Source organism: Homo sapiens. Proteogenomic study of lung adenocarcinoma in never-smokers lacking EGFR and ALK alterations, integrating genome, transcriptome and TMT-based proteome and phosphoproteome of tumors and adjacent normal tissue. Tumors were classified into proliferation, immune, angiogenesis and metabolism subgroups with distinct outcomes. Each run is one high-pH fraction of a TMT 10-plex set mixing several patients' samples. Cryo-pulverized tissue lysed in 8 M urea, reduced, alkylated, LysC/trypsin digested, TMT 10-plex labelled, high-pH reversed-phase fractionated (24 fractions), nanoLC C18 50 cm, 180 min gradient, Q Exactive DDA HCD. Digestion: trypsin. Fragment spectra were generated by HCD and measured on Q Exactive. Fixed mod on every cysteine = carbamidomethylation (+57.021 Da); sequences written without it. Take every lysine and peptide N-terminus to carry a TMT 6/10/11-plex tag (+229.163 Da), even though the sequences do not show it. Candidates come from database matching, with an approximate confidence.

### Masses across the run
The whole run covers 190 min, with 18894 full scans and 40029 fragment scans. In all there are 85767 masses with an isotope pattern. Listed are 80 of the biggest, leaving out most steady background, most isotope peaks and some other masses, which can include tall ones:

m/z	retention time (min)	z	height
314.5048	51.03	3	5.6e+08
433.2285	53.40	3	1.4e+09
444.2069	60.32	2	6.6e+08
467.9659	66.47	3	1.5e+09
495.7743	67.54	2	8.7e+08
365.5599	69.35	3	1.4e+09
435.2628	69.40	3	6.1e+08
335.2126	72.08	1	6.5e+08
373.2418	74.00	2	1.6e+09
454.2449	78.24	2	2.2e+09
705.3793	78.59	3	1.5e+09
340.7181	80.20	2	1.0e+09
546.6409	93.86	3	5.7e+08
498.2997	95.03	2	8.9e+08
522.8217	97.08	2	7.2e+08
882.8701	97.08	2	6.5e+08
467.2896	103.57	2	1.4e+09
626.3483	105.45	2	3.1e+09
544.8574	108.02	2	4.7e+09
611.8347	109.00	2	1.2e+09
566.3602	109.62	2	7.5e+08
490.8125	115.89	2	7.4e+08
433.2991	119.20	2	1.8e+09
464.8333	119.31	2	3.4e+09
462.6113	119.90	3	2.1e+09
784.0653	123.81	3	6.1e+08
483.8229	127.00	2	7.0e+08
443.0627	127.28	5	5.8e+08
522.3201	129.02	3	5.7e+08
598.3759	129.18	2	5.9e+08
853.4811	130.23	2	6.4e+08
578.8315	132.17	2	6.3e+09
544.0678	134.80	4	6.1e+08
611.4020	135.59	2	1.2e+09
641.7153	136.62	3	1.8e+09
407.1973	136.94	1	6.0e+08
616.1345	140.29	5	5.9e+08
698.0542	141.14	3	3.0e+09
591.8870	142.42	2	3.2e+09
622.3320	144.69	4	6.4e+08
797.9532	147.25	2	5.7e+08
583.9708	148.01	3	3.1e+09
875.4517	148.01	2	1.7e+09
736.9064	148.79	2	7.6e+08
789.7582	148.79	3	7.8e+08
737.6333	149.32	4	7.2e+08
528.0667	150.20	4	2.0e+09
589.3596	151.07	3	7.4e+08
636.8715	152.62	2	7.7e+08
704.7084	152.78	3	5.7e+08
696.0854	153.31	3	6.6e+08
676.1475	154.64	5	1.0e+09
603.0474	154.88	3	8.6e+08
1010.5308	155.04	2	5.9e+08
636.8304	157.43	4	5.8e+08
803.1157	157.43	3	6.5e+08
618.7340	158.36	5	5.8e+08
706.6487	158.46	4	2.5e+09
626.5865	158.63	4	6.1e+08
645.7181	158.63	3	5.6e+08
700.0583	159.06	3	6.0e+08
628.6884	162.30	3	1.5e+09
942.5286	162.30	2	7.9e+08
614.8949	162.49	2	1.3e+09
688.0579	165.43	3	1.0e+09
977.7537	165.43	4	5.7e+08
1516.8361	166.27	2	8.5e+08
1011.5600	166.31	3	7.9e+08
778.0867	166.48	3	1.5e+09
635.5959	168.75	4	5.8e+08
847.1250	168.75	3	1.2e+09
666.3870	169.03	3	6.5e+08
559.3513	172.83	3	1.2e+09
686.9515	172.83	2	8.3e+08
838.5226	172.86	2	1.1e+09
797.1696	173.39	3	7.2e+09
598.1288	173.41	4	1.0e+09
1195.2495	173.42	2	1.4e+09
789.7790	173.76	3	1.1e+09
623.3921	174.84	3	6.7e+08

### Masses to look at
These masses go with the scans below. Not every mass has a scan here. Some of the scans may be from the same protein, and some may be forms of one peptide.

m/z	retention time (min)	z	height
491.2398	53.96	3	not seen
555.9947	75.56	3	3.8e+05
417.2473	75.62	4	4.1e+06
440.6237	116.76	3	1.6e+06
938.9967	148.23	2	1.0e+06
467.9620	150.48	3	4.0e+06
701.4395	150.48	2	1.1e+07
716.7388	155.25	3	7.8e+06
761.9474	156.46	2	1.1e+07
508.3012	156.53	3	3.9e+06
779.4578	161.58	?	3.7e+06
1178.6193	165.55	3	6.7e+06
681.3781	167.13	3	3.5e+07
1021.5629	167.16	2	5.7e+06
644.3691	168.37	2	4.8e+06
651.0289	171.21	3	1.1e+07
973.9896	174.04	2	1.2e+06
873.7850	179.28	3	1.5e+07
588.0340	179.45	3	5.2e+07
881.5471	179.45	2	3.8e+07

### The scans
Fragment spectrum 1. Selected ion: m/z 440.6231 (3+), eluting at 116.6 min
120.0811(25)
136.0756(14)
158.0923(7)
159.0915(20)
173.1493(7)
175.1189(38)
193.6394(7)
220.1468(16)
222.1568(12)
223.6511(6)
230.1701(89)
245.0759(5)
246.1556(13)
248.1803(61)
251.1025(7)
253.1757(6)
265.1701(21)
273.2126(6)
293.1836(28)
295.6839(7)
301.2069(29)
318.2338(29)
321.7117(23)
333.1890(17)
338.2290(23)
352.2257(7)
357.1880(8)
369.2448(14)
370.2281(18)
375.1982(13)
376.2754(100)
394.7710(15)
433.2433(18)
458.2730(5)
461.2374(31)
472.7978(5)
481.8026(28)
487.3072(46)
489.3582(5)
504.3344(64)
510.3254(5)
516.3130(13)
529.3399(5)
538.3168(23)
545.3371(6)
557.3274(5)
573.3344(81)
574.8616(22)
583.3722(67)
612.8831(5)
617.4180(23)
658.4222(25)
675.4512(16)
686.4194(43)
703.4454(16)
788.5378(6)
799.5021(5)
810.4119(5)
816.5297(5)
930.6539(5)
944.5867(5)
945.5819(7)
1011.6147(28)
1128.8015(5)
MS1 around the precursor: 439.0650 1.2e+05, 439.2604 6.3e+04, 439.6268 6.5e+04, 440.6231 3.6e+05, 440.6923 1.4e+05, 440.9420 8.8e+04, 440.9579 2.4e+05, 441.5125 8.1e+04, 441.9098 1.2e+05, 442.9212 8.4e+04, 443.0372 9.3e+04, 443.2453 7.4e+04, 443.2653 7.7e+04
Peaks accounted for: 376.2754 is y_1 +K | 504.3344 is y_2 +Q | 617.4180 is y_3 +L | 193.6394 is b_1(2+) +R | 295.6839 is b_3(2+) +FG | 703.4454 is b_4 +L | 352.2257 is b_4(2+) | 816.5297 is b_5 +L | 944.5867 is b_6 +Q | 472.7978 is b_6(2+) | 487.3072 is y_2-NH3 | 516.3130 is b_2-NH3 | 573.3344 is b_3-NH3 | 686.4194 is b_4-NH3 | 799.5021 is b_5-NH3 | 675.4512 is a_4 | 788.5378 is a_5 | 120.0811 is immonium F | 230.1701 is intact tag
Peptide: RFGLLQK
Match confidence: 0.98
Alternatives: none
Source protein: 1,25-dihydroxyvitamin D(3) 24-hydroxylase, mitochondrial (CYP24A1, Q07973)

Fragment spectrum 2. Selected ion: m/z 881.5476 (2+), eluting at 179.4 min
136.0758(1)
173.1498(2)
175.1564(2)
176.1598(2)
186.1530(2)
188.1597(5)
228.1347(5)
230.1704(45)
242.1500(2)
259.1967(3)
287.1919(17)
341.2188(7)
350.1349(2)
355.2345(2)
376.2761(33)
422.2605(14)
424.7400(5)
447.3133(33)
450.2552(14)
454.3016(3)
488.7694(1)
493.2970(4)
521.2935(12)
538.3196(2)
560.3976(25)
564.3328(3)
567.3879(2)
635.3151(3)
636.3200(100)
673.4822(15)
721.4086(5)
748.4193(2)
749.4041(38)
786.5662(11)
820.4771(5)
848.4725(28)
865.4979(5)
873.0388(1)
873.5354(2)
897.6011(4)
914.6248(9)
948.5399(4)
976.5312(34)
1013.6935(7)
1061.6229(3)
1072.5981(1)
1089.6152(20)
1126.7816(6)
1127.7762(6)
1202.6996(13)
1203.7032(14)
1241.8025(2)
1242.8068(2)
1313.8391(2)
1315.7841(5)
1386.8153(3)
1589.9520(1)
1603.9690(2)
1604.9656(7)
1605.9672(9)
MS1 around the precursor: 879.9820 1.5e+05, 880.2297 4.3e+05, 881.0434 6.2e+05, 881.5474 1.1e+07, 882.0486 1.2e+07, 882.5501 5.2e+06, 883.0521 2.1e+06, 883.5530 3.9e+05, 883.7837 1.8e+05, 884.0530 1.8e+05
Peaks accounted for: 376.2761 is y_1 +K | 447.3133 is y_2 +A | 560.3976 is y_3 +L | 673.4822 is y_4 +L | 786.5662 is y_5 +L | 914.6248 is y_6 +Q | 1013.6935 is y_7 +V | 1126.7816 is y_8 +I | 1241.8025 is y_9 +D | 287.1919 is b_1 +G | 450.2552 is b_2 +Y | 521.2935 is b_3 +A | 636.3200 is b_4 +D | 749.4041 is b_5 +I | 848.4725 is b_6 +V | 976.5312 is b_7 +Q | 1089.6152 is b_8 +L | 1202.6996 is b_9 +L | 1315.7841 is b_10 +L | 1386.8153 is b_11 +A | 897.6011 is y_6-NH3 | 1072.5981 is b_8-NH3 | 259.1967 is a_1 | 422.2605 is a_2 | 493.2970 is a_3 | 721.4086 is a_5 | 820.4771 is a_6 | 948.5399 is a_7 | 1061.6229 is a_8 | 873.0388 is precursor-NH3(2+) | 228.1347 is int(VQ) | 242.1500 is int(QL) | 341.2188 is int(IVQ) | 350.1349 is int(YAD) | 355.2345 is int(QLL) | 454.3016 is int(IVQL) | 136.0758 is immonium Y | 230.1704 is intact tag | 873.5354 is precursor-NH3(2+) M+1 | 1127.7762 is y_8 M+1 | 1203.7032 is b_9 M+1 | 1242.8068 is y_9 M+1
Peptide: GYADIVQLLLAK
Match confidence: 0.99
Alternatives: none
Source protein: Osteoclast-stimulating factor 1 (OSTF1, Q92882)

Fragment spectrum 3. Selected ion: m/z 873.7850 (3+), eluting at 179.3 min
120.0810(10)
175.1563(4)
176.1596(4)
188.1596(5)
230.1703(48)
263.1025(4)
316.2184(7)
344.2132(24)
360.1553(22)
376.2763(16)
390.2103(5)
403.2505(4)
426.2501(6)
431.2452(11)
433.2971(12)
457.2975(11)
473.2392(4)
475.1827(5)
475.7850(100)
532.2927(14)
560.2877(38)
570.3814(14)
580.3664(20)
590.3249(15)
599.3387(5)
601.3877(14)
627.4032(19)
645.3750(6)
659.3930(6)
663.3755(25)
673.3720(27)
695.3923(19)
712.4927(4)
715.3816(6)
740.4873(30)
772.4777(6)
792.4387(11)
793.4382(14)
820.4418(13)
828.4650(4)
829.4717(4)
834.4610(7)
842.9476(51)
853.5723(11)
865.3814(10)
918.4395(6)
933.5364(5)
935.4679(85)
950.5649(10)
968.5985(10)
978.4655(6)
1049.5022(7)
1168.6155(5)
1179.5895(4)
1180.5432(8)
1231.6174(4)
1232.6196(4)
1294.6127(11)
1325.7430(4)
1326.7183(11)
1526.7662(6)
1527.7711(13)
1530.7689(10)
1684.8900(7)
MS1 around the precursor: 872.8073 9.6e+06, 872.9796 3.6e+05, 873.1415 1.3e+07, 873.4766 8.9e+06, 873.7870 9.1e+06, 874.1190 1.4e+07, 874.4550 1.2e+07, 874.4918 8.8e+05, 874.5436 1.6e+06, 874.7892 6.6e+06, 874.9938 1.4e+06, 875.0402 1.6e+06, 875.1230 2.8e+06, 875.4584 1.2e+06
Peaks accounted for: 376.2763 is y_1 +K | 433.2971 is y_2 +G | 580.3664 is y_3 +F | 695.3923 is y_4 +D | 426.2501 is y_5(2+) +R | 950.5649 is y_6 +V | 475.7850 is y_6(2+) | 1325.7430 is y_9 +LFD | 663.3755 is y_9(2+) | 1684.8900 is y_12 +PFD | 842.9476 is y_12(2+) | 344.2132 is b_1 +N | 431.2452 is b_2 +S | 560.2877 is b_3 +E | 673.3720 is b_4 +L | 820.4418 is b_5 +F | 935.4679 is b_6 +D | 1179.5895 is b_8 +PF | 1294.6127 is b_9 +D | 834.4610 is y_5-NH3 | 933.5364 is y_6-NH3 | 918.4395 is b_6-NH3 | 316.2184 is a_1 | 403.2505 is a_2 | 532.2927 is a_3 | 645.3750 is a_4 | 263.1025 is int(FD) | 360.1553 is int(FDP) | 473.2392 is int(LFDP) | 475.1827 is int(DPFD) | 120.0810 is immonium F | 230.1703 is intact tag
Peptide: NSELFDPFDLFDVRDFGK
Match confidence: 0.99
Alternatives: none
Source protein: Guanine nucleotide exchange factor VAV2 (VAV2, P52735)

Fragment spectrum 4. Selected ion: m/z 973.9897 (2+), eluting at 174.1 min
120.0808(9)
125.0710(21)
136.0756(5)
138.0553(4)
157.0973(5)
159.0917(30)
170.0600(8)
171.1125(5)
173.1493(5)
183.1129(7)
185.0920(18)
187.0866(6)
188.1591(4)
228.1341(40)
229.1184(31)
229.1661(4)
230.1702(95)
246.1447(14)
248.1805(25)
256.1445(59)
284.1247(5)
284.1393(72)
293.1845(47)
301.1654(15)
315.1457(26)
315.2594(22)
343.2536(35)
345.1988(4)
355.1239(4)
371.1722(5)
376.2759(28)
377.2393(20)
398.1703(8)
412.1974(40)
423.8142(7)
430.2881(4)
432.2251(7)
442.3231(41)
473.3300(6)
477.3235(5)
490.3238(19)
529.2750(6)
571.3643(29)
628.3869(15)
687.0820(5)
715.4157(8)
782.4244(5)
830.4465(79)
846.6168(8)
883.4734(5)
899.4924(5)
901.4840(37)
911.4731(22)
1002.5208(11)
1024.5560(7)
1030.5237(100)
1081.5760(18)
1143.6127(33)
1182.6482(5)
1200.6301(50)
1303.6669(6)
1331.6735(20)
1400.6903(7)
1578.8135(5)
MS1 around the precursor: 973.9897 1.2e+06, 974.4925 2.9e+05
Peaks accounted for: 246.1447 is y_2 +QV | 432.2251 is y_3 +W | 529.2750 is y_4 +P | 343.2536 is b_1 +I | 442.3231 is b_2 +V | 571.3643 is b_3 +E | 628.3869 is b_4 +G | 715.4157 is b_5 +S | 830.4465 is b_6 +D | 901.4840 is b_7 +A | 1030.5237 is b_8 +E | 1143.6127 is b_9 +I | 1200.6301 is b_10 +G | 1331.6735 is b_11 +M | 228.1341 is y_2-H2O | 229.1184 is y_2-NH3 | 883.4734 is b_7-H2O | 1400.6903 is b_12-H2O | 315.2594 is a_1 | 157.0973 is int(SP-CO) | 171.1125 is int(IG) | 185.0920 is int(SP) | 256.1445 is int(PW-CO) | 284.1393 is int(PW) | 315.1457 is int(WQ) | 371.1722 is int(SPW) | 412.1974 is int(PWQ) | 159.0917 is immonium W | 230.1702 is intact tag
Peptide: IVEGSDAEIGMSPWQV
Match confidence: 0.99
Alternatives: none
Source protein: Prothrombin (F2, P00734)

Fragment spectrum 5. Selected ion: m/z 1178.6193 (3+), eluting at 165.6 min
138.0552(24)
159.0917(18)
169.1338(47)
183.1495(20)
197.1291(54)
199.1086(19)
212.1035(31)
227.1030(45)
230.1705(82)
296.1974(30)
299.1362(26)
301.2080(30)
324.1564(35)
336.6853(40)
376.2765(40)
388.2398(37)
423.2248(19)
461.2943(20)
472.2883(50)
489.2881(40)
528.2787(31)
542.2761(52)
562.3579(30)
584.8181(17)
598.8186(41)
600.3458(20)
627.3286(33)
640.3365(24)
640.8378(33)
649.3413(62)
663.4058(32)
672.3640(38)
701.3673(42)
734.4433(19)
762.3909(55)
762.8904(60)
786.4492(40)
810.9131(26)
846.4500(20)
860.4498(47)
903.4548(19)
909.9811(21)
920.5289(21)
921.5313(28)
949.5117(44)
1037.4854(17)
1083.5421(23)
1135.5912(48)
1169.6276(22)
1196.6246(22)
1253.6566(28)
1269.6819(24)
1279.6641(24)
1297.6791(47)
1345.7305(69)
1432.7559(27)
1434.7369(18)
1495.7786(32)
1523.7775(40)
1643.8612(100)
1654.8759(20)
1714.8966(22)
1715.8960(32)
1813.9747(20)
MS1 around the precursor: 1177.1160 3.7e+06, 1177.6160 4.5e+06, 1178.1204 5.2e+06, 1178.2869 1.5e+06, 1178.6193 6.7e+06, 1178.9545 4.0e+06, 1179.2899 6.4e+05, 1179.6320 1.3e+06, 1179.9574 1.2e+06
Peaks accounted for: -
Peptide: no reliable match

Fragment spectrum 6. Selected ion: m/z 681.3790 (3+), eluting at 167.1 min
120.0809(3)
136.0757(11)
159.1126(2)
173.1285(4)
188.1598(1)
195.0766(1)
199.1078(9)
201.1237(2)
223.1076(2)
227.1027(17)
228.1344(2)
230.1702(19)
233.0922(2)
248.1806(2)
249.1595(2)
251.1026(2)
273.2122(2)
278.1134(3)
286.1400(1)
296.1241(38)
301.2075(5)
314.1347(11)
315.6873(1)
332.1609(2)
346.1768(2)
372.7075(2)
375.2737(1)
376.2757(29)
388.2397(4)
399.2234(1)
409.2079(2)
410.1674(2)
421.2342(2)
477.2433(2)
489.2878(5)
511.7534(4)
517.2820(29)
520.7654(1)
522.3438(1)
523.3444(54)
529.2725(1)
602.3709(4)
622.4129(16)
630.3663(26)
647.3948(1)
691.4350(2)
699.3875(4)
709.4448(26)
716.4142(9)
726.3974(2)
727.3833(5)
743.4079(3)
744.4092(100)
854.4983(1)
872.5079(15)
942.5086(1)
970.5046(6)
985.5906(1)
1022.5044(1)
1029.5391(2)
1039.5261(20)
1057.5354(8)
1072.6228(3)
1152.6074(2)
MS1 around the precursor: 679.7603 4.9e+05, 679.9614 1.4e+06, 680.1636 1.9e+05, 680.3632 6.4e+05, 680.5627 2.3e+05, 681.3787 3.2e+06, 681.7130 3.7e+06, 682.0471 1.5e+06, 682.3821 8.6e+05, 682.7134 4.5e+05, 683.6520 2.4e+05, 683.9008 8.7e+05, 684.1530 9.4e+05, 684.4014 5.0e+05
Peaks accounted for: 376.2757 is y_1 +K | 523.3444 is y_2 +F | 622.4129 is y_3 +V | 709.4448 is y_4 +S | 872.5079 is y_5 +Y | 985.5906 is y_6 +I | 1072.6228 is y_7 +S | 301.2075 is b_1 +A | 388.2397 is b_2 +S | 517.2820 is b_3 +E | 630.3663 is b_4 +L | 744.4092 is b_5 +N | 970.5046 is b_7 +PE | 1057.5354 is b_8 +S | 691.4350 is y_4-H2O | 854.4983 is y_5-H2O | 726.3974 is b_5-H2O | 727.3833 is b_5-NH3 | 1039.5261 is b_8-H2O | 1152.6074 is b_9-H2O | 273.2122 is a_1 | 489.2878 is a_3 | 602.3709 is a_4 | 716.4142 is a_5 | 942.5086 is a_7 | 1029.5391 is a_8 | 173.1285 is int(SI-CO) | 199.1078 is int(PE-CO) | 201.1237 is int(SI) | 223.1076 is int(YS-CO) | 227.1027 is int(PE) | 228.1344 is int(LN) | 233.0922 is int(YS-H2O) | 251.1026 is int(YS) | 296.1241 is int(PES-H2O) | 314.1347 is int(PES) | 120.0809 is immonium F | 136.0757 is immonium Y | 230.1702 is intact tag
Peptide: ASELNPESIYSVFK
Match confidence: 0.99
Alternatives: none
Source protein: Superkiller complex protein 3 (SKIC3, Q6PGP7)

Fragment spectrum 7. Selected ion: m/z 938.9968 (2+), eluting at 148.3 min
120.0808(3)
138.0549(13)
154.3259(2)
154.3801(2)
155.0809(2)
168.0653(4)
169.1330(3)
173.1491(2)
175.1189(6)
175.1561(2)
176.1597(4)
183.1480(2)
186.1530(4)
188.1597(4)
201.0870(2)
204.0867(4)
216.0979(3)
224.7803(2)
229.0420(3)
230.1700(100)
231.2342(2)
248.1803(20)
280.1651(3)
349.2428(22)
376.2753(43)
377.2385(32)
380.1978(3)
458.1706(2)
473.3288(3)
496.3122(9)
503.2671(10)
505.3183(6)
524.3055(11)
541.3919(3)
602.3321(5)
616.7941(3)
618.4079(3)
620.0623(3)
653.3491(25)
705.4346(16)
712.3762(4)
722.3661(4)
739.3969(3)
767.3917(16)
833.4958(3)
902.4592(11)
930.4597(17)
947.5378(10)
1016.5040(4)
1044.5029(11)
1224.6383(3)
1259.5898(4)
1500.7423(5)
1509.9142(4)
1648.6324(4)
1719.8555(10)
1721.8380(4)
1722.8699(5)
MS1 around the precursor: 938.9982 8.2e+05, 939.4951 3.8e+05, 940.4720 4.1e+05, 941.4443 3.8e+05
Peaks accounted for: 376.2753 is y_1 +K | 505.3183 is y_2 +E | 618.4079 is y_3 +L | 705.4346 is y_4 +S | 833.4958 is y_5 +Q | 947.5378 is y_6 +N | 1224.6383 is y_8 +NY | 1500.7423 is y_10 +FE | 377.2385 is b_1 +F | 524.3055 is b_2 +F | 653.3491 is b_3 +E | 767.3917 is b_4 +N | 930.4597 is b_5 +Y | 1044.5029 is b_6 +N | 1259.5898 is b_8 +QS | 349.2428 is a_1 | 496.3122 is a_2 | 739.3969 is a_4 | 902.4592 is a_5 | 1016.5040 is a_6 | 216.0979 is int(QS) | 120.0808 is immonium F | 230.1700 is intact tag
Peptide: FFENYNQSLEK
Match confidence: 0.99
Alternatives: none
Source protein: Superkiller complex protein 3 (SKIC3, Q6PGP7)

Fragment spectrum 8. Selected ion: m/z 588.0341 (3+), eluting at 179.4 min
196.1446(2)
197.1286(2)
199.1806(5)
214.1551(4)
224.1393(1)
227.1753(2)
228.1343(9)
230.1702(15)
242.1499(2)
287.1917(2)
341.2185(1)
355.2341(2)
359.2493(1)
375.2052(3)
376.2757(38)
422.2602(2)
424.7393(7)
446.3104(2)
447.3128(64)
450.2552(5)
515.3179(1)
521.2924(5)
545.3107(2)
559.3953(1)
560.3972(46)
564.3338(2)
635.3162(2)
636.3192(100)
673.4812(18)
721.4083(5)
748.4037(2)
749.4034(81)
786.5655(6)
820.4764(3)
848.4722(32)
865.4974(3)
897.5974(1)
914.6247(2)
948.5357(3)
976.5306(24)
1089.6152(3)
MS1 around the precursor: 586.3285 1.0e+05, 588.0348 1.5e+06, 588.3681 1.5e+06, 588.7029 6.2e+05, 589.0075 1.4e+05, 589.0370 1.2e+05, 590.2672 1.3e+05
Same neutral mass as scan 2, at another charge and at about the same time. The peaks in common include scan 2's b_7, b_8, y_1, y_2, y_3, y_4, y_5 and y_6.
Peaks accounted for: 376.2757 is y_1 +K | 447.3128 is y_2 +A | 560.3972 is y_3 +L | 673.4812 is y_4 +L | 786.5655 is y_5 +L | 914.6247 is y_6 +Q | 287.1917 is b_1 +G | 450.2552 is b_2 +Y | 521.2924 is b_3 +A | 636.3192 is b_4 +D | 749.4034 is b_5 +I | 848.4722 is b_6 +V | 976.5306 is b_7 +Q | 1089.6152 is b_8 +L | 359.2493 is y_1-NH3 | 897.5974 is y_6-NH3 | 422.2602 is a_2 | 721.4083 is a_5 | 820.4764 is a_6 | 948.5357 is a_7 | 199.1806 is int(LL-CO) | 214.1551 is int(QL-CO) | 227.1753 is int(LL) | 228.1343 is int(VQ) | 242.1499 is int(QL) | 341.2185 is int(IVQ) | 355.2341 is int(QLL) | 230.1702 is intact tag
Peptide: GYADIVQLLLAK
Match confidence: 0.99
Alternatives: none
Source protein: Osteoclast-stimulating factor 1 (OSTF1, Q92882)

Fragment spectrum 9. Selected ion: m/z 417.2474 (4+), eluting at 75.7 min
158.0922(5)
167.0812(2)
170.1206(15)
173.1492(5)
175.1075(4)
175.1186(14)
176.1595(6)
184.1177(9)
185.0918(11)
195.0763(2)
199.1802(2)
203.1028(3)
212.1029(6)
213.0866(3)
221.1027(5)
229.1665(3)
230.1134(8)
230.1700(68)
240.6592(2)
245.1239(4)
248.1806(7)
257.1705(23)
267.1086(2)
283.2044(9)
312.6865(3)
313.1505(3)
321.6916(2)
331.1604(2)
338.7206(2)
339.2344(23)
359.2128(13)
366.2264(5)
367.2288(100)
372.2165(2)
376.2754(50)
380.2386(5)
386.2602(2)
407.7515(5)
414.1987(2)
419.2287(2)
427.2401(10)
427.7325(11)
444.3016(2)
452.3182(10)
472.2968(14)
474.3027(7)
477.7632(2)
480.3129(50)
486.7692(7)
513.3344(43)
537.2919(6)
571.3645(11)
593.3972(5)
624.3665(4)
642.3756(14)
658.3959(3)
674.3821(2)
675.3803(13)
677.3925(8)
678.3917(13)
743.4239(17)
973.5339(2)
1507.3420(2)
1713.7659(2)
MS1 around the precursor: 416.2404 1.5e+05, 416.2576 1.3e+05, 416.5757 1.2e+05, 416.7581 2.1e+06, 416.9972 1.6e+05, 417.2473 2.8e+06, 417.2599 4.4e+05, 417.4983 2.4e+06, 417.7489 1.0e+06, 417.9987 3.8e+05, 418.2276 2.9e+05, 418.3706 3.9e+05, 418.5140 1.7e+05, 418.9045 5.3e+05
Peaks accounted for: 376.2754 is y_1 +K | 513.3344 is y_2 +H | 257.1705 is y_2(2+) | 642.3756 is y_3 +E | 321.6916 is y_3(2+) | 743.4239 is y_4 +T | 372.2165 is y_4(2+) | 486.7692 is y_6(2+) +TQ | 537.2919 is y_7(2+) +T | 367.2288 is b_1 +H | 184.1177 is b_1(2+) | 480.3129 is b_2 +L | 240.6592 is b_2(2+) | 593.3972 is b_3 +I | 624.3665 is y_3-H2O | 312.6865 is y_3-H2O(2+) | 427.2401 is y_5-H2O(2+) | 427.7325 is y_5-NH3(2+) | 477.7632 is y_6-H2O(2+) | 338.7206 is b_4-H2O(2+) | 339.2344 is a_1 | 452.3182 is a_2 | 175.1075 is int(TT-CO) | 185.0918 is int(TT-H2O) | 203.1028 is int(TT) | 212.1029 is int(TQ-H2O) | 230.1134 is int(TQ) | 267.1086 is int(EH) | 313.1505 is int(TTQ-H2O) | 331.1604 is int(TTQ) | 230.1700 is intact tag
Peptide: HLITTQTEHK
Match confidence: 0.99
Alternatives: none
Source protein: Cysteine desulfurase (NFS1, Q9Y697)

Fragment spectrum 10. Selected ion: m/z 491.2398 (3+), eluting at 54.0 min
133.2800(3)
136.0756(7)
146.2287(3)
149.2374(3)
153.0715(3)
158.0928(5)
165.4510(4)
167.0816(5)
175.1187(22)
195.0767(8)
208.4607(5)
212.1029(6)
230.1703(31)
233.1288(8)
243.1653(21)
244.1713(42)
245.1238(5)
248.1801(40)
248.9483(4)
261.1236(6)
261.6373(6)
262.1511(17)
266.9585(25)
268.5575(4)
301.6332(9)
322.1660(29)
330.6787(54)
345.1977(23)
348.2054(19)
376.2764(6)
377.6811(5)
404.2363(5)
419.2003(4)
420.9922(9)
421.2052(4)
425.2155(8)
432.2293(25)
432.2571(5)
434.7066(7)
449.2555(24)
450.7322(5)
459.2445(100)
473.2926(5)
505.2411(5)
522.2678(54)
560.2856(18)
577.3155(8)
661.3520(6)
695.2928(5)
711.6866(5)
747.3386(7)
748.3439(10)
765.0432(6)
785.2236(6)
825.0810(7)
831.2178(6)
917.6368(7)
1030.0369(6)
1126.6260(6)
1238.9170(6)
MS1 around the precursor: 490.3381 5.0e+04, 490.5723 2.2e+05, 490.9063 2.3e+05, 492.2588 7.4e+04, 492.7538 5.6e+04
Peaks accounted for: 175.1187 is y_1 +R | 262.1511 is y_2 +S | 425.2155 is y_3 +Y | 522.2678 is y_4 +P | 261.6373 is y_4(2+) | 345.1977 is b_1 +D | 432.2293 is b_2 +S | 560.2856 is b_3 +Q | 158.0928 is y_1-NH3 | 245.1238 is y_2-NH3 | 505.2411 is y_4-NH3 | 747.3386 is y_6-NH3 | 404.2363 is a_2 | 136.0756 is immonium Y | 230.1703 is intact tag | 748.3439 is y_6-NH3 M+1
Peptide: DSQM[Oxidation]QNPYSR picked at isotope +1
Match confidence: 0.85
Alternatives: none
Source protein: Mucin-13 (MUC13, Q9H3R2)

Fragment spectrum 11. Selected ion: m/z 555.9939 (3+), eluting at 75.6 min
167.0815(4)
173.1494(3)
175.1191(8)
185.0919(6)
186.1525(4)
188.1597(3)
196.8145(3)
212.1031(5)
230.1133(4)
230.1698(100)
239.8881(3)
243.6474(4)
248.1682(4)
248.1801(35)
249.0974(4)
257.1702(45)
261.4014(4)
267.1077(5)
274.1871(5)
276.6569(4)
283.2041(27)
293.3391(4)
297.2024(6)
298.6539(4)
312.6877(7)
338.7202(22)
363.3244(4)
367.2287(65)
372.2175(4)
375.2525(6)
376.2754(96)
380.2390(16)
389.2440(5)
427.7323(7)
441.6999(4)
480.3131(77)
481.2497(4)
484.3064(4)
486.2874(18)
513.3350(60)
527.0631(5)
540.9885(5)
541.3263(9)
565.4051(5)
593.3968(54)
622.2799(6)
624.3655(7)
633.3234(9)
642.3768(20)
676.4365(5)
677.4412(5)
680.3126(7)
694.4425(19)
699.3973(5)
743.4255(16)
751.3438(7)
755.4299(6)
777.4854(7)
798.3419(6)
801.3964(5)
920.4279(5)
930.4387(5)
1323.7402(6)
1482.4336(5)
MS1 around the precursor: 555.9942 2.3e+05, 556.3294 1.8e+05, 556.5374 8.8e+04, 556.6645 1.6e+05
Same neutral mass as scan 9, at another charge and at about the same time. The peaks in common include scan 9's b_2, b_3, y_1, y_2, y_2(2+), y_3, y_4 and y_4(2+).
Peaks accounted for: 376.2754 is y_1 +K | 513.3350 is y_2 +H | 257.1702 is y_2(2+) | 642.3768 is y_3 +E | 743.4255 is y_4 +T | 372.2175 is y_4(2+) | 367.2287 is b_1 +H | 480.3131 is b_2 +L | 593.3968 is b_3 +I | 297.2024 is b_3(2+) | 694.4425 is b_4 +T | 624.3655 is y_3-H2O | 312.6877 is y_3-H2O(2+) | 427.7323 is y_5-NH3(2+) | 676.4365 is b_4-H2O | 338.7202 is b_4-H2O(2+) | 777.4854 is b_5-H2O | 389.2440 is b_5-H2O(2+) | 565.4051 is a_3 | 212.1031 is int(TQ-H2O) | 230.1133 is int(TQ) | 249.0974 is int(EH-H2O) | 267.1077 is int(EH) | 230.1698 is intact tag
Peptide: HLITTQTEHK
Match confidence: 0.99
Alternatives: none
Source protein: Cysteine desulfurase (NFS1, Q9Y697)

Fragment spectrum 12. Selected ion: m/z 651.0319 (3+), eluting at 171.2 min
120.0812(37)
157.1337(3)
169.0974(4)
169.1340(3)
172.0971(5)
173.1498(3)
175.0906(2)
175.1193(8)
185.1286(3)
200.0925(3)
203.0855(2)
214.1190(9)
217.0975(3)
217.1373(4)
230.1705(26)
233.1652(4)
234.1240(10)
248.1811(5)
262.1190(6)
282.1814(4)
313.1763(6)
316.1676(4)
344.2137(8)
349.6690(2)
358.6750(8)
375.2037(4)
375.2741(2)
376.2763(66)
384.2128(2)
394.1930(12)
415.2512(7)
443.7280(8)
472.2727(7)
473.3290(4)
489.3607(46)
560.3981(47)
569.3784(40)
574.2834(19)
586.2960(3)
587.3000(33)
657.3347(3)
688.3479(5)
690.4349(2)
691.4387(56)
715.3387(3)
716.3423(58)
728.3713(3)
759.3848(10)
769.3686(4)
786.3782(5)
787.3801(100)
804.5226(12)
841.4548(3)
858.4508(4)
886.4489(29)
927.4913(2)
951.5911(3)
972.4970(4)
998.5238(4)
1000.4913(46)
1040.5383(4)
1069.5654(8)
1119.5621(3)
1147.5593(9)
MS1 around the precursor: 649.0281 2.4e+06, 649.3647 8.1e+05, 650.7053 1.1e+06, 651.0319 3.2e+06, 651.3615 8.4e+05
Peaks accounted for: 376.2763 is y_1 +K | 489.3607 is y_2 +I | 560.3981 is y_3 +A | 691.4387 is y_4 +M | 804.5226 is y_5 +I | 951.5911 is y_6 +F | 344.2137 is b_1 +N | 415.2512 is b_2 +A | 472.2727 is b_3 +G | 587.3000 is b_4 +D | 716.3423 is b_5 +E | 787.3801 is b_6 +A | 886.4489 is b_7 +V | 1000.4913 is b_8 +N | 1147.5593 is b_9 +F | 769.3686 is b_6-H2O | 688.3479 is a_5 | 759.3848 is a_6 | 858.4508 is a_7 | 972.4970 is a_8 | 1119.5621 is a_9 | 157.1337 is int(AI-CO) | 175.0906 is int(MA-CO) | 185.1286 is int(AI) | 203.0855 is int(MA) | 214.1190 is int(VN) | 234.1240 is int(NF-CO) | 262.1190 is int(NF) | 316.1676 is int(IMA) | 375.2037 is int(NFI) | 120.0812 is immonium F | 230.1705 is intact tag
Peptide: NAGDEAVNFIMAIK
Match confidence: 0.99
Alternatives: none
Source protein: 1,25-dihydroxyvitamin D(3) 24-hydroxylase, mitochondrial (CYP24A1, Q07973)

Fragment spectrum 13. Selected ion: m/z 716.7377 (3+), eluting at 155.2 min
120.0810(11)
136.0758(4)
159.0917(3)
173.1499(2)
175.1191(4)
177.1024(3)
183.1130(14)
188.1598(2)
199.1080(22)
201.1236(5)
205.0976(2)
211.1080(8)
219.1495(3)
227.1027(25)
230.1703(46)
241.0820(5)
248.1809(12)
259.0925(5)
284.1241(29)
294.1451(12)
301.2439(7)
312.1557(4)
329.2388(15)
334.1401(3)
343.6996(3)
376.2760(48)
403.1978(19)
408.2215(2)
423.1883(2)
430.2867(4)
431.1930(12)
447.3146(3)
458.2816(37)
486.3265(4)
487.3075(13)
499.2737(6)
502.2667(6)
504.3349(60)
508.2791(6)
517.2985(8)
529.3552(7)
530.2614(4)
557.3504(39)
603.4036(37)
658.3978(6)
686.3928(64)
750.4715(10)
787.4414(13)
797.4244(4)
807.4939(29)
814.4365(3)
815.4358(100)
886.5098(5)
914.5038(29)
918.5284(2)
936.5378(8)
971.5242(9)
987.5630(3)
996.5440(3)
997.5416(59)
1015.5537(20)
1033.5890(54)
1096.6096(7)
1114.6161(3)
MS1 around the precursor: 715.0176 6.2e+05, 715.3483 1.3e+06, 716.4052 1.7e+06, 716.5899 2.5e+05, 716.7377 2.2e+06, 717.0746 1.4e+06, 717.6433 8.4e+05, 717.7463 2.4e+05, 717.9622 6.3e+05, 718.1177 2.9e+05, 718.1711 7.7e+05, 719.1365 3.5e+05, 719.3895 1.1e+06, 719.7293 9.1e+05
Peaks accounted for: 376.2760 is y_1 +K | 504.3349 is y_2 +Q | 603.4036 is y_3 +V | 750.4715 is y_4 +F | 807.4939 is y_5 +G | 936.5378 is y_6 +E | 1033.5890 is y_7 +P | 517.2985 is y_7(2+) | 329.2388 is b_1 +V | 458.2816 is b_2 +E | 557.3504 is b_3 +V | 686.3928 is b_4 +E | 815.4358 is b_5 +E | 914.5038 is b_6 +V | 1015.5537 is b_7 +T | 1114.6161 is b_8 +V | 486.3265 is y_2-H2O | 487.3075 is y_2-NH3 | 918.5284 is y_6-H2O | 797.4244 is b_5-H2O | 997.5416 is b_7-H2O | 1096.6096 is b_8-H2O | 301.2439 is a_1 | 430.2867 is a_2 | 529.3552 is a_3 | 658.3978 is a_4 | 787.4414 is a_5 | 886.5098 is a_6 | 987.5630 is a_7 | 177.1024 is int(GF-CO) | 183.1130 is int(VT-H2O) | 199.1080 is int(PE-CO) | 201.1236 is int(VT) | 205.0976 is int(GF) | 227.1027 is int(PE) | 241.0820 is int(EE-H2O) | 259.0925 is int(EE) | 284.1241 is int(PEG) | 334.1401 is int(EGF) | 431.1930 is int(PEGF) | 530.2614 is int(PEGFV) | 120.0810 is immonium F | 230.1703 is intact tag
Peptide: VEVEEVTVPEGFVQK picked at isotope +1
Match confidence: 0.99
Alternatives: none
Source protein: L-fucose kinase (FCSK, Q8N0W3)

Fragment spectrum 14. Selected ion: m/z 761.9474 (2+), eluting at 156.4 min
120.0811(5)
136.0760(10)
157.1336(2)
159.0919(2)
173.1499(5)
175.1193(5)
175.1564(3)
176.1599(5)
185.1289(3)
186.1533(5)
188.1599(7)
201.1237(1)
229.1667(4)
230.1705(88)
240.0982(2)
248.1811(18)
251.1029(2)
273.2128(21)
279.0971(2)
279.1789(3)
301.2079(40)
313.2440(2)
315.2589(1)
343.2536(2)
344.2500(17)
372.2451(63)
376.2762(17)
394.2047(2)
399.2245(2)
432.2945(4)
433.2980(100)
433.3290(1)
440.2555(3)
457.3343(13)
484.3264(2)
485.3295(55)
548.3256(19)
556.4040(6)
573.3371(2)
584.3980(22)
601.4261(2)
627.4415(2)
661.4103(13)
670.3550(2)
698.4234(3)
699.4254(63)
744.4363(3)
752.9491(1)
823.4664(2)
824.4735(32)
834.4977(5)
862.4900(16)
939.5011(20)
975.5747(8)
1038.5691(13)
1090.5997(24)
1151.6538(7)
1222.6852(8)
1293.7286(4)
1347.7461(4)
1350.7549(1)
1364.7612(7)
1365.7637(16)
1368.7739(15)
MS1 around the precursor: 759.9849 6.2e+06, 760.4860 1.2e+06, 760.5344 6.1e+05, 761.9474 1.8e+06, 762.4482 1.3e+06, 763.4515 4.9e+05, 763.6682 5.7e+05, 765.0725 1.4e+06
Peaks accounted for: 376.2762 is y_1 +K | 433.2980 is y_2 +G | 548.3256 is y_3 +D | 661.4103 is y_4 +L | 824.4735 is y_5 +Y | 939.5011 is y_6 +D | 1038.5691 is y_7 +V | 1151.6538 is y_8 +L | 1222.6852 is y_9 +A | 301.2079 is b_1 +A | 372.2451 is b_2 +A | 485.3295 is b_3 +L | 584.3980 is b_4 +V | 699.4254 is b_5 +D | 862.4900 is b_6 +Y | 975.5747 is b_7 +L | 1090.5997 is b_8 +D | 273.2128 is a_1 | 344.2500 is a_2 | 457.3343 is a_3 | 556.4040 is a_4 | 834.4977 is a_6 | 752.9491 is precursor-H2O(2+) | 157.1336 is int(AL-CO) | 185.1289 is int(AL) | 251.1029 is int(DY-CO) | 279.0971 is int(DY) | 399.2245 is int(ALVD) | 136.0760 is immonium Y | 230.1705 is intact tag
Peptide: AALVDYLDGK
Match confidence: 0.99
Alternatives: none
Source protein: Superkiller complex protein 3 (SKIC3, Q6PGP7)

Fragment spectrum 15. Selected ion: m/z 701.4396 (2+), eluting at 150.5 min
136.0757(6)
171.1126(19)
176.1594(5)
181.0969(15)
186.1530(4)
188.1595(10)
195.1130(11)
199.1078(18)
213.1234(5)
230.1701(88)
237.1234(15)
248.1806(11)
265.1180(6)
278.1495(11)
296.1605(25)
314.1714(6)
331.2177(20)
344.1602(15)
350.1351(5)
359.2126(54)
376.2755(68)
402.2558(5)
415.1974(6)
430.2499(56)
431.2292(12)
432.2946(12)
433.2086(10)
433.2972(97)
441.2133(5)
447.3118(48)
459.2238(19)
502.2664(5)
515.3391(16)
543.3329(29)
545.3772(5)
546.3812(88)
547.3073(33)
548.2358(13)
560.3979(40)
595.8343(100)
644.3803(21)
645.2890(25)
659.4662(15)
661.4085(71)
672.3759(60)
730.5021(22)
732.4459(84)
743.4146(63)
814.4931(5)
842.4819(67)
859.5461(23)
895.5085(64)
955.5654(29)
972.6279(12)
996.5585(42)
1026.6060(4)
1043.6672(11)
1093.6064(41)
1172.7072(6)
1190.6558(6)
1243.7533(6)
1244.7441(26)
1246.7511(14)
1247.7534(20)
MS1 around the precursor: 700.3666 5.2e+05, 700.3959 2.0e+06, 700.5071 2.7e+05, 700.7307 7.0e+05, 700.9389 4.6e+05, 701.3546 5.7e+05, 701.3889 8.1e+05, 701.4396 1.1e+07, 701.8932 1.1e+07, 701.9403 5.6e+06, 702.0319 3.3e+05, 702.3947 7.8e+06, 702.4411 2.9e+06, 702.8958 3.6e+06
Peaks accounted for: 376.2755 is y_1 +K | 447.3118 is y_2 +A | 560.3979 is y_3 +L | 659.4662 is y_4 +V | 730.5021 is y_5 +A | 859.5461 is y_6 +E | 972.6279 is y_7 +L | 1043.6672 is y_8 +A | 359.2126 is b_1 +E | 430.2499 is b_2 +A | 543.3329 is b_3 +L | 672.3759 is b_4 +E | 743.4146 is b_5 +A | 842.4819 is b_6 +V | 955.5654 is b_7 +L | 1026.6060 is b_8 +A | 331.2177 is a_1 | 402.2558 is a_2 | 515.3391 is a_3 | 644.3803 is a_4 | 296.1605 is int(ALE-H2O) | 314.1714 is int(ALE) | 230.1701 is intact tag
Peptide: EALEAVLAK
Match confidence: 0.99
Alternatives: none
Source protein: L-fucose kinase (FCSK, Q8N0W3)

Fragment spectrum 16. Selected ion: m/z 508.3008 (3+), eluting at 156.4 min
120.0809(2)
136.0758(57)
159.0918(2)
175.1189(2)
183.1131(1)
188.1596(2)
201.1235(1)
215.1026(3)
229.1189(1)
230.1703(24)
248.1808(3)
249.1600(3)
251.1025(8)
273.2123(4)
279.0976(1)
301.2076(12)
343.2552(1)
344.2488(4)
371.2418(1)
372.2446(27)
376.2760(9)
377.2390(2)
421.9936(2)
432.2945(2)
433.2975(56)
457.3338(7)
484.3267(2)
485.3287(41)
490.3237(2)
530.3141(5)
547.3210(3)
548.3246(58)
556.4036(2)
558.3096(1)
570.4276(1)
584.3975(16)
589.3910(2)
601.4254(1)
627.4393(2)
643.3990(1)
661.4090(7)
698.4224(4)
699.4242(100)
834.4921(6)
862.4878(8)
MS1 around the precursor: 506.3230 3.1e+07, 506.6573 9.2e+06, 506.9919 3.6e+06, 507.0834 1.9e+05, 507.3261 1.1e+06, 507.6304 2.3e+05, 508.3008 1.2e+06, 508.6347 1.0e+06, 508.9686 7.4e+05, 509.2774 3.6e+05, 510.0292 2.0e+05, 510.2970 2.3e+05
Same neutral mass as scan 14, in a different charge state and at about the same time. Shared peaks include that scan's b_3, b_4, b_5, b_6, y_1, y_2, y_3 and y_4.
Peaks accounted for: 376.2760 is y_1 +K | 433.2975 is y_2 +G | 548.3246 is y_3 +D | 661.4090 is y_4 +L | 301.2076 is b_1 +A | 372.2446 is b_2 +A | 485.3287 is b_3 +L | 584.3975 is b_4 +V | 699.4242 is b_5 +D | 862.4878 is b_6 +Y | 530.3141 is y_3-H2O | 643.3990 is y_4-H2O | 273.2123 is a_1 | 344.2488 is a_2 | 457.3338 is a_3 | 556.4036 is a_4 | 834.4921 is a_6 | 201.1235 is int(LD-CO) | 215.1026 is int(VD) | 229.1189 is int(LD) | 251.1025 is int(DY-CO) | 279.0976 is int(DY) | 136.0758 is immonium Y | 230.1703 is intact tag
Peptide: AALVDYLDGK
Match confidence: 0.99
Alternatives: none
Source protein: Superkiller complex protein 3 (SKIC3, Q6PGP7)

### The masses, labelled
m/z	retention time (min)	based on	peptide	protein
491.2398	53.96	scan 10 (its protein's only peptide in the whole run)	DSQM[Oxidation]QNPYSR picked at isotope +1	MUC13 (rests on one peptide)
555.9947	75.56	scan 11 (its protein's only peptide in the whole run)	HLITTQTEHK	NFS1 (rests on one peptide)
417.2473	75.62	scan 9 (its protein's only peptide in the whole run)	HLITTQTEHK	NFS1 (rests on one peptide)
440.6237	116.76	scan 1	RFGLLQK	CYP24A1
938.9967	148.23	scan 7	FFENYNQSLEK	SKIC3
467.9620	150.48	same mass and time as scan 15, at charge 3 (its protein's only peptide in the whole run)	EALEAVLAK	FCSK (rests on one peptide)
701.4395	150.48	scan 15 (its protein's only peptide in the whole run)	EALEAVLAK	FCSK (rests on one peptide)
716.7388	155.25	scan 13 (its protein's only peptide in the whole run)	VEVEEVTVPEGFVQK picked at isotope +1	FCSK (rests on one peptide)
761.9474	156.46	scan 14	AALVDYLDGK	SKIC3
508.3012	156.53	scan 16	AALVDYLDGK	SKIC3
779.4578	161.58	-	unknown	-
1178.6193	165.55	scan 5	unknown	-
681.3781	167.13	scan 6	ASELNPESIYSVFK	SKIC3
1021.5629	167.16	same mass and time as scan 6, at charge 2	ASELNPESIYSVFK	SKIC3
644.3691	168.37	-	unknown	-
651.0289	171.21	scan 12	NAGDEAVNFIMAIK	CYP24A1
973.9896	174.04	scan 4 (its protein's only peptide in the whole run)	IVEGSDAEIGMSPWQV	F2 (rests on one peptide)
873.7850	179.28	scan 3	NSELFDPFDLFDVRDFGK	VAV2
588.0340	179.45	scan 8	GYADIVQLLLAK	OSTF1
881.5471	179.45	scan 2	GYADIVQLLLAK	OSTF1

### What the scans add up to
- Scans 1 and 12: 2 peptides of 1,25-dihydroxyvitamin D(3) 24-hydroxylase, mitochondrial (CYP24A1, Q07973). These scans cover residues 223-243 of its 514 residues.
- Scans 6, 7, 14 and 16: 3 peptides of Superkiller complex protein 3 (SKIC3, Q6PGP7). These scans cover residues 624-637, 682-691 and 1316-1326 of its 1564 residues.
- Scans 13 and 15: 2 peptides of L-fucose kinase (FCSK, Q8N0W3). These scans cover residues 908-922 and 1041-1049 of its 1084 residues.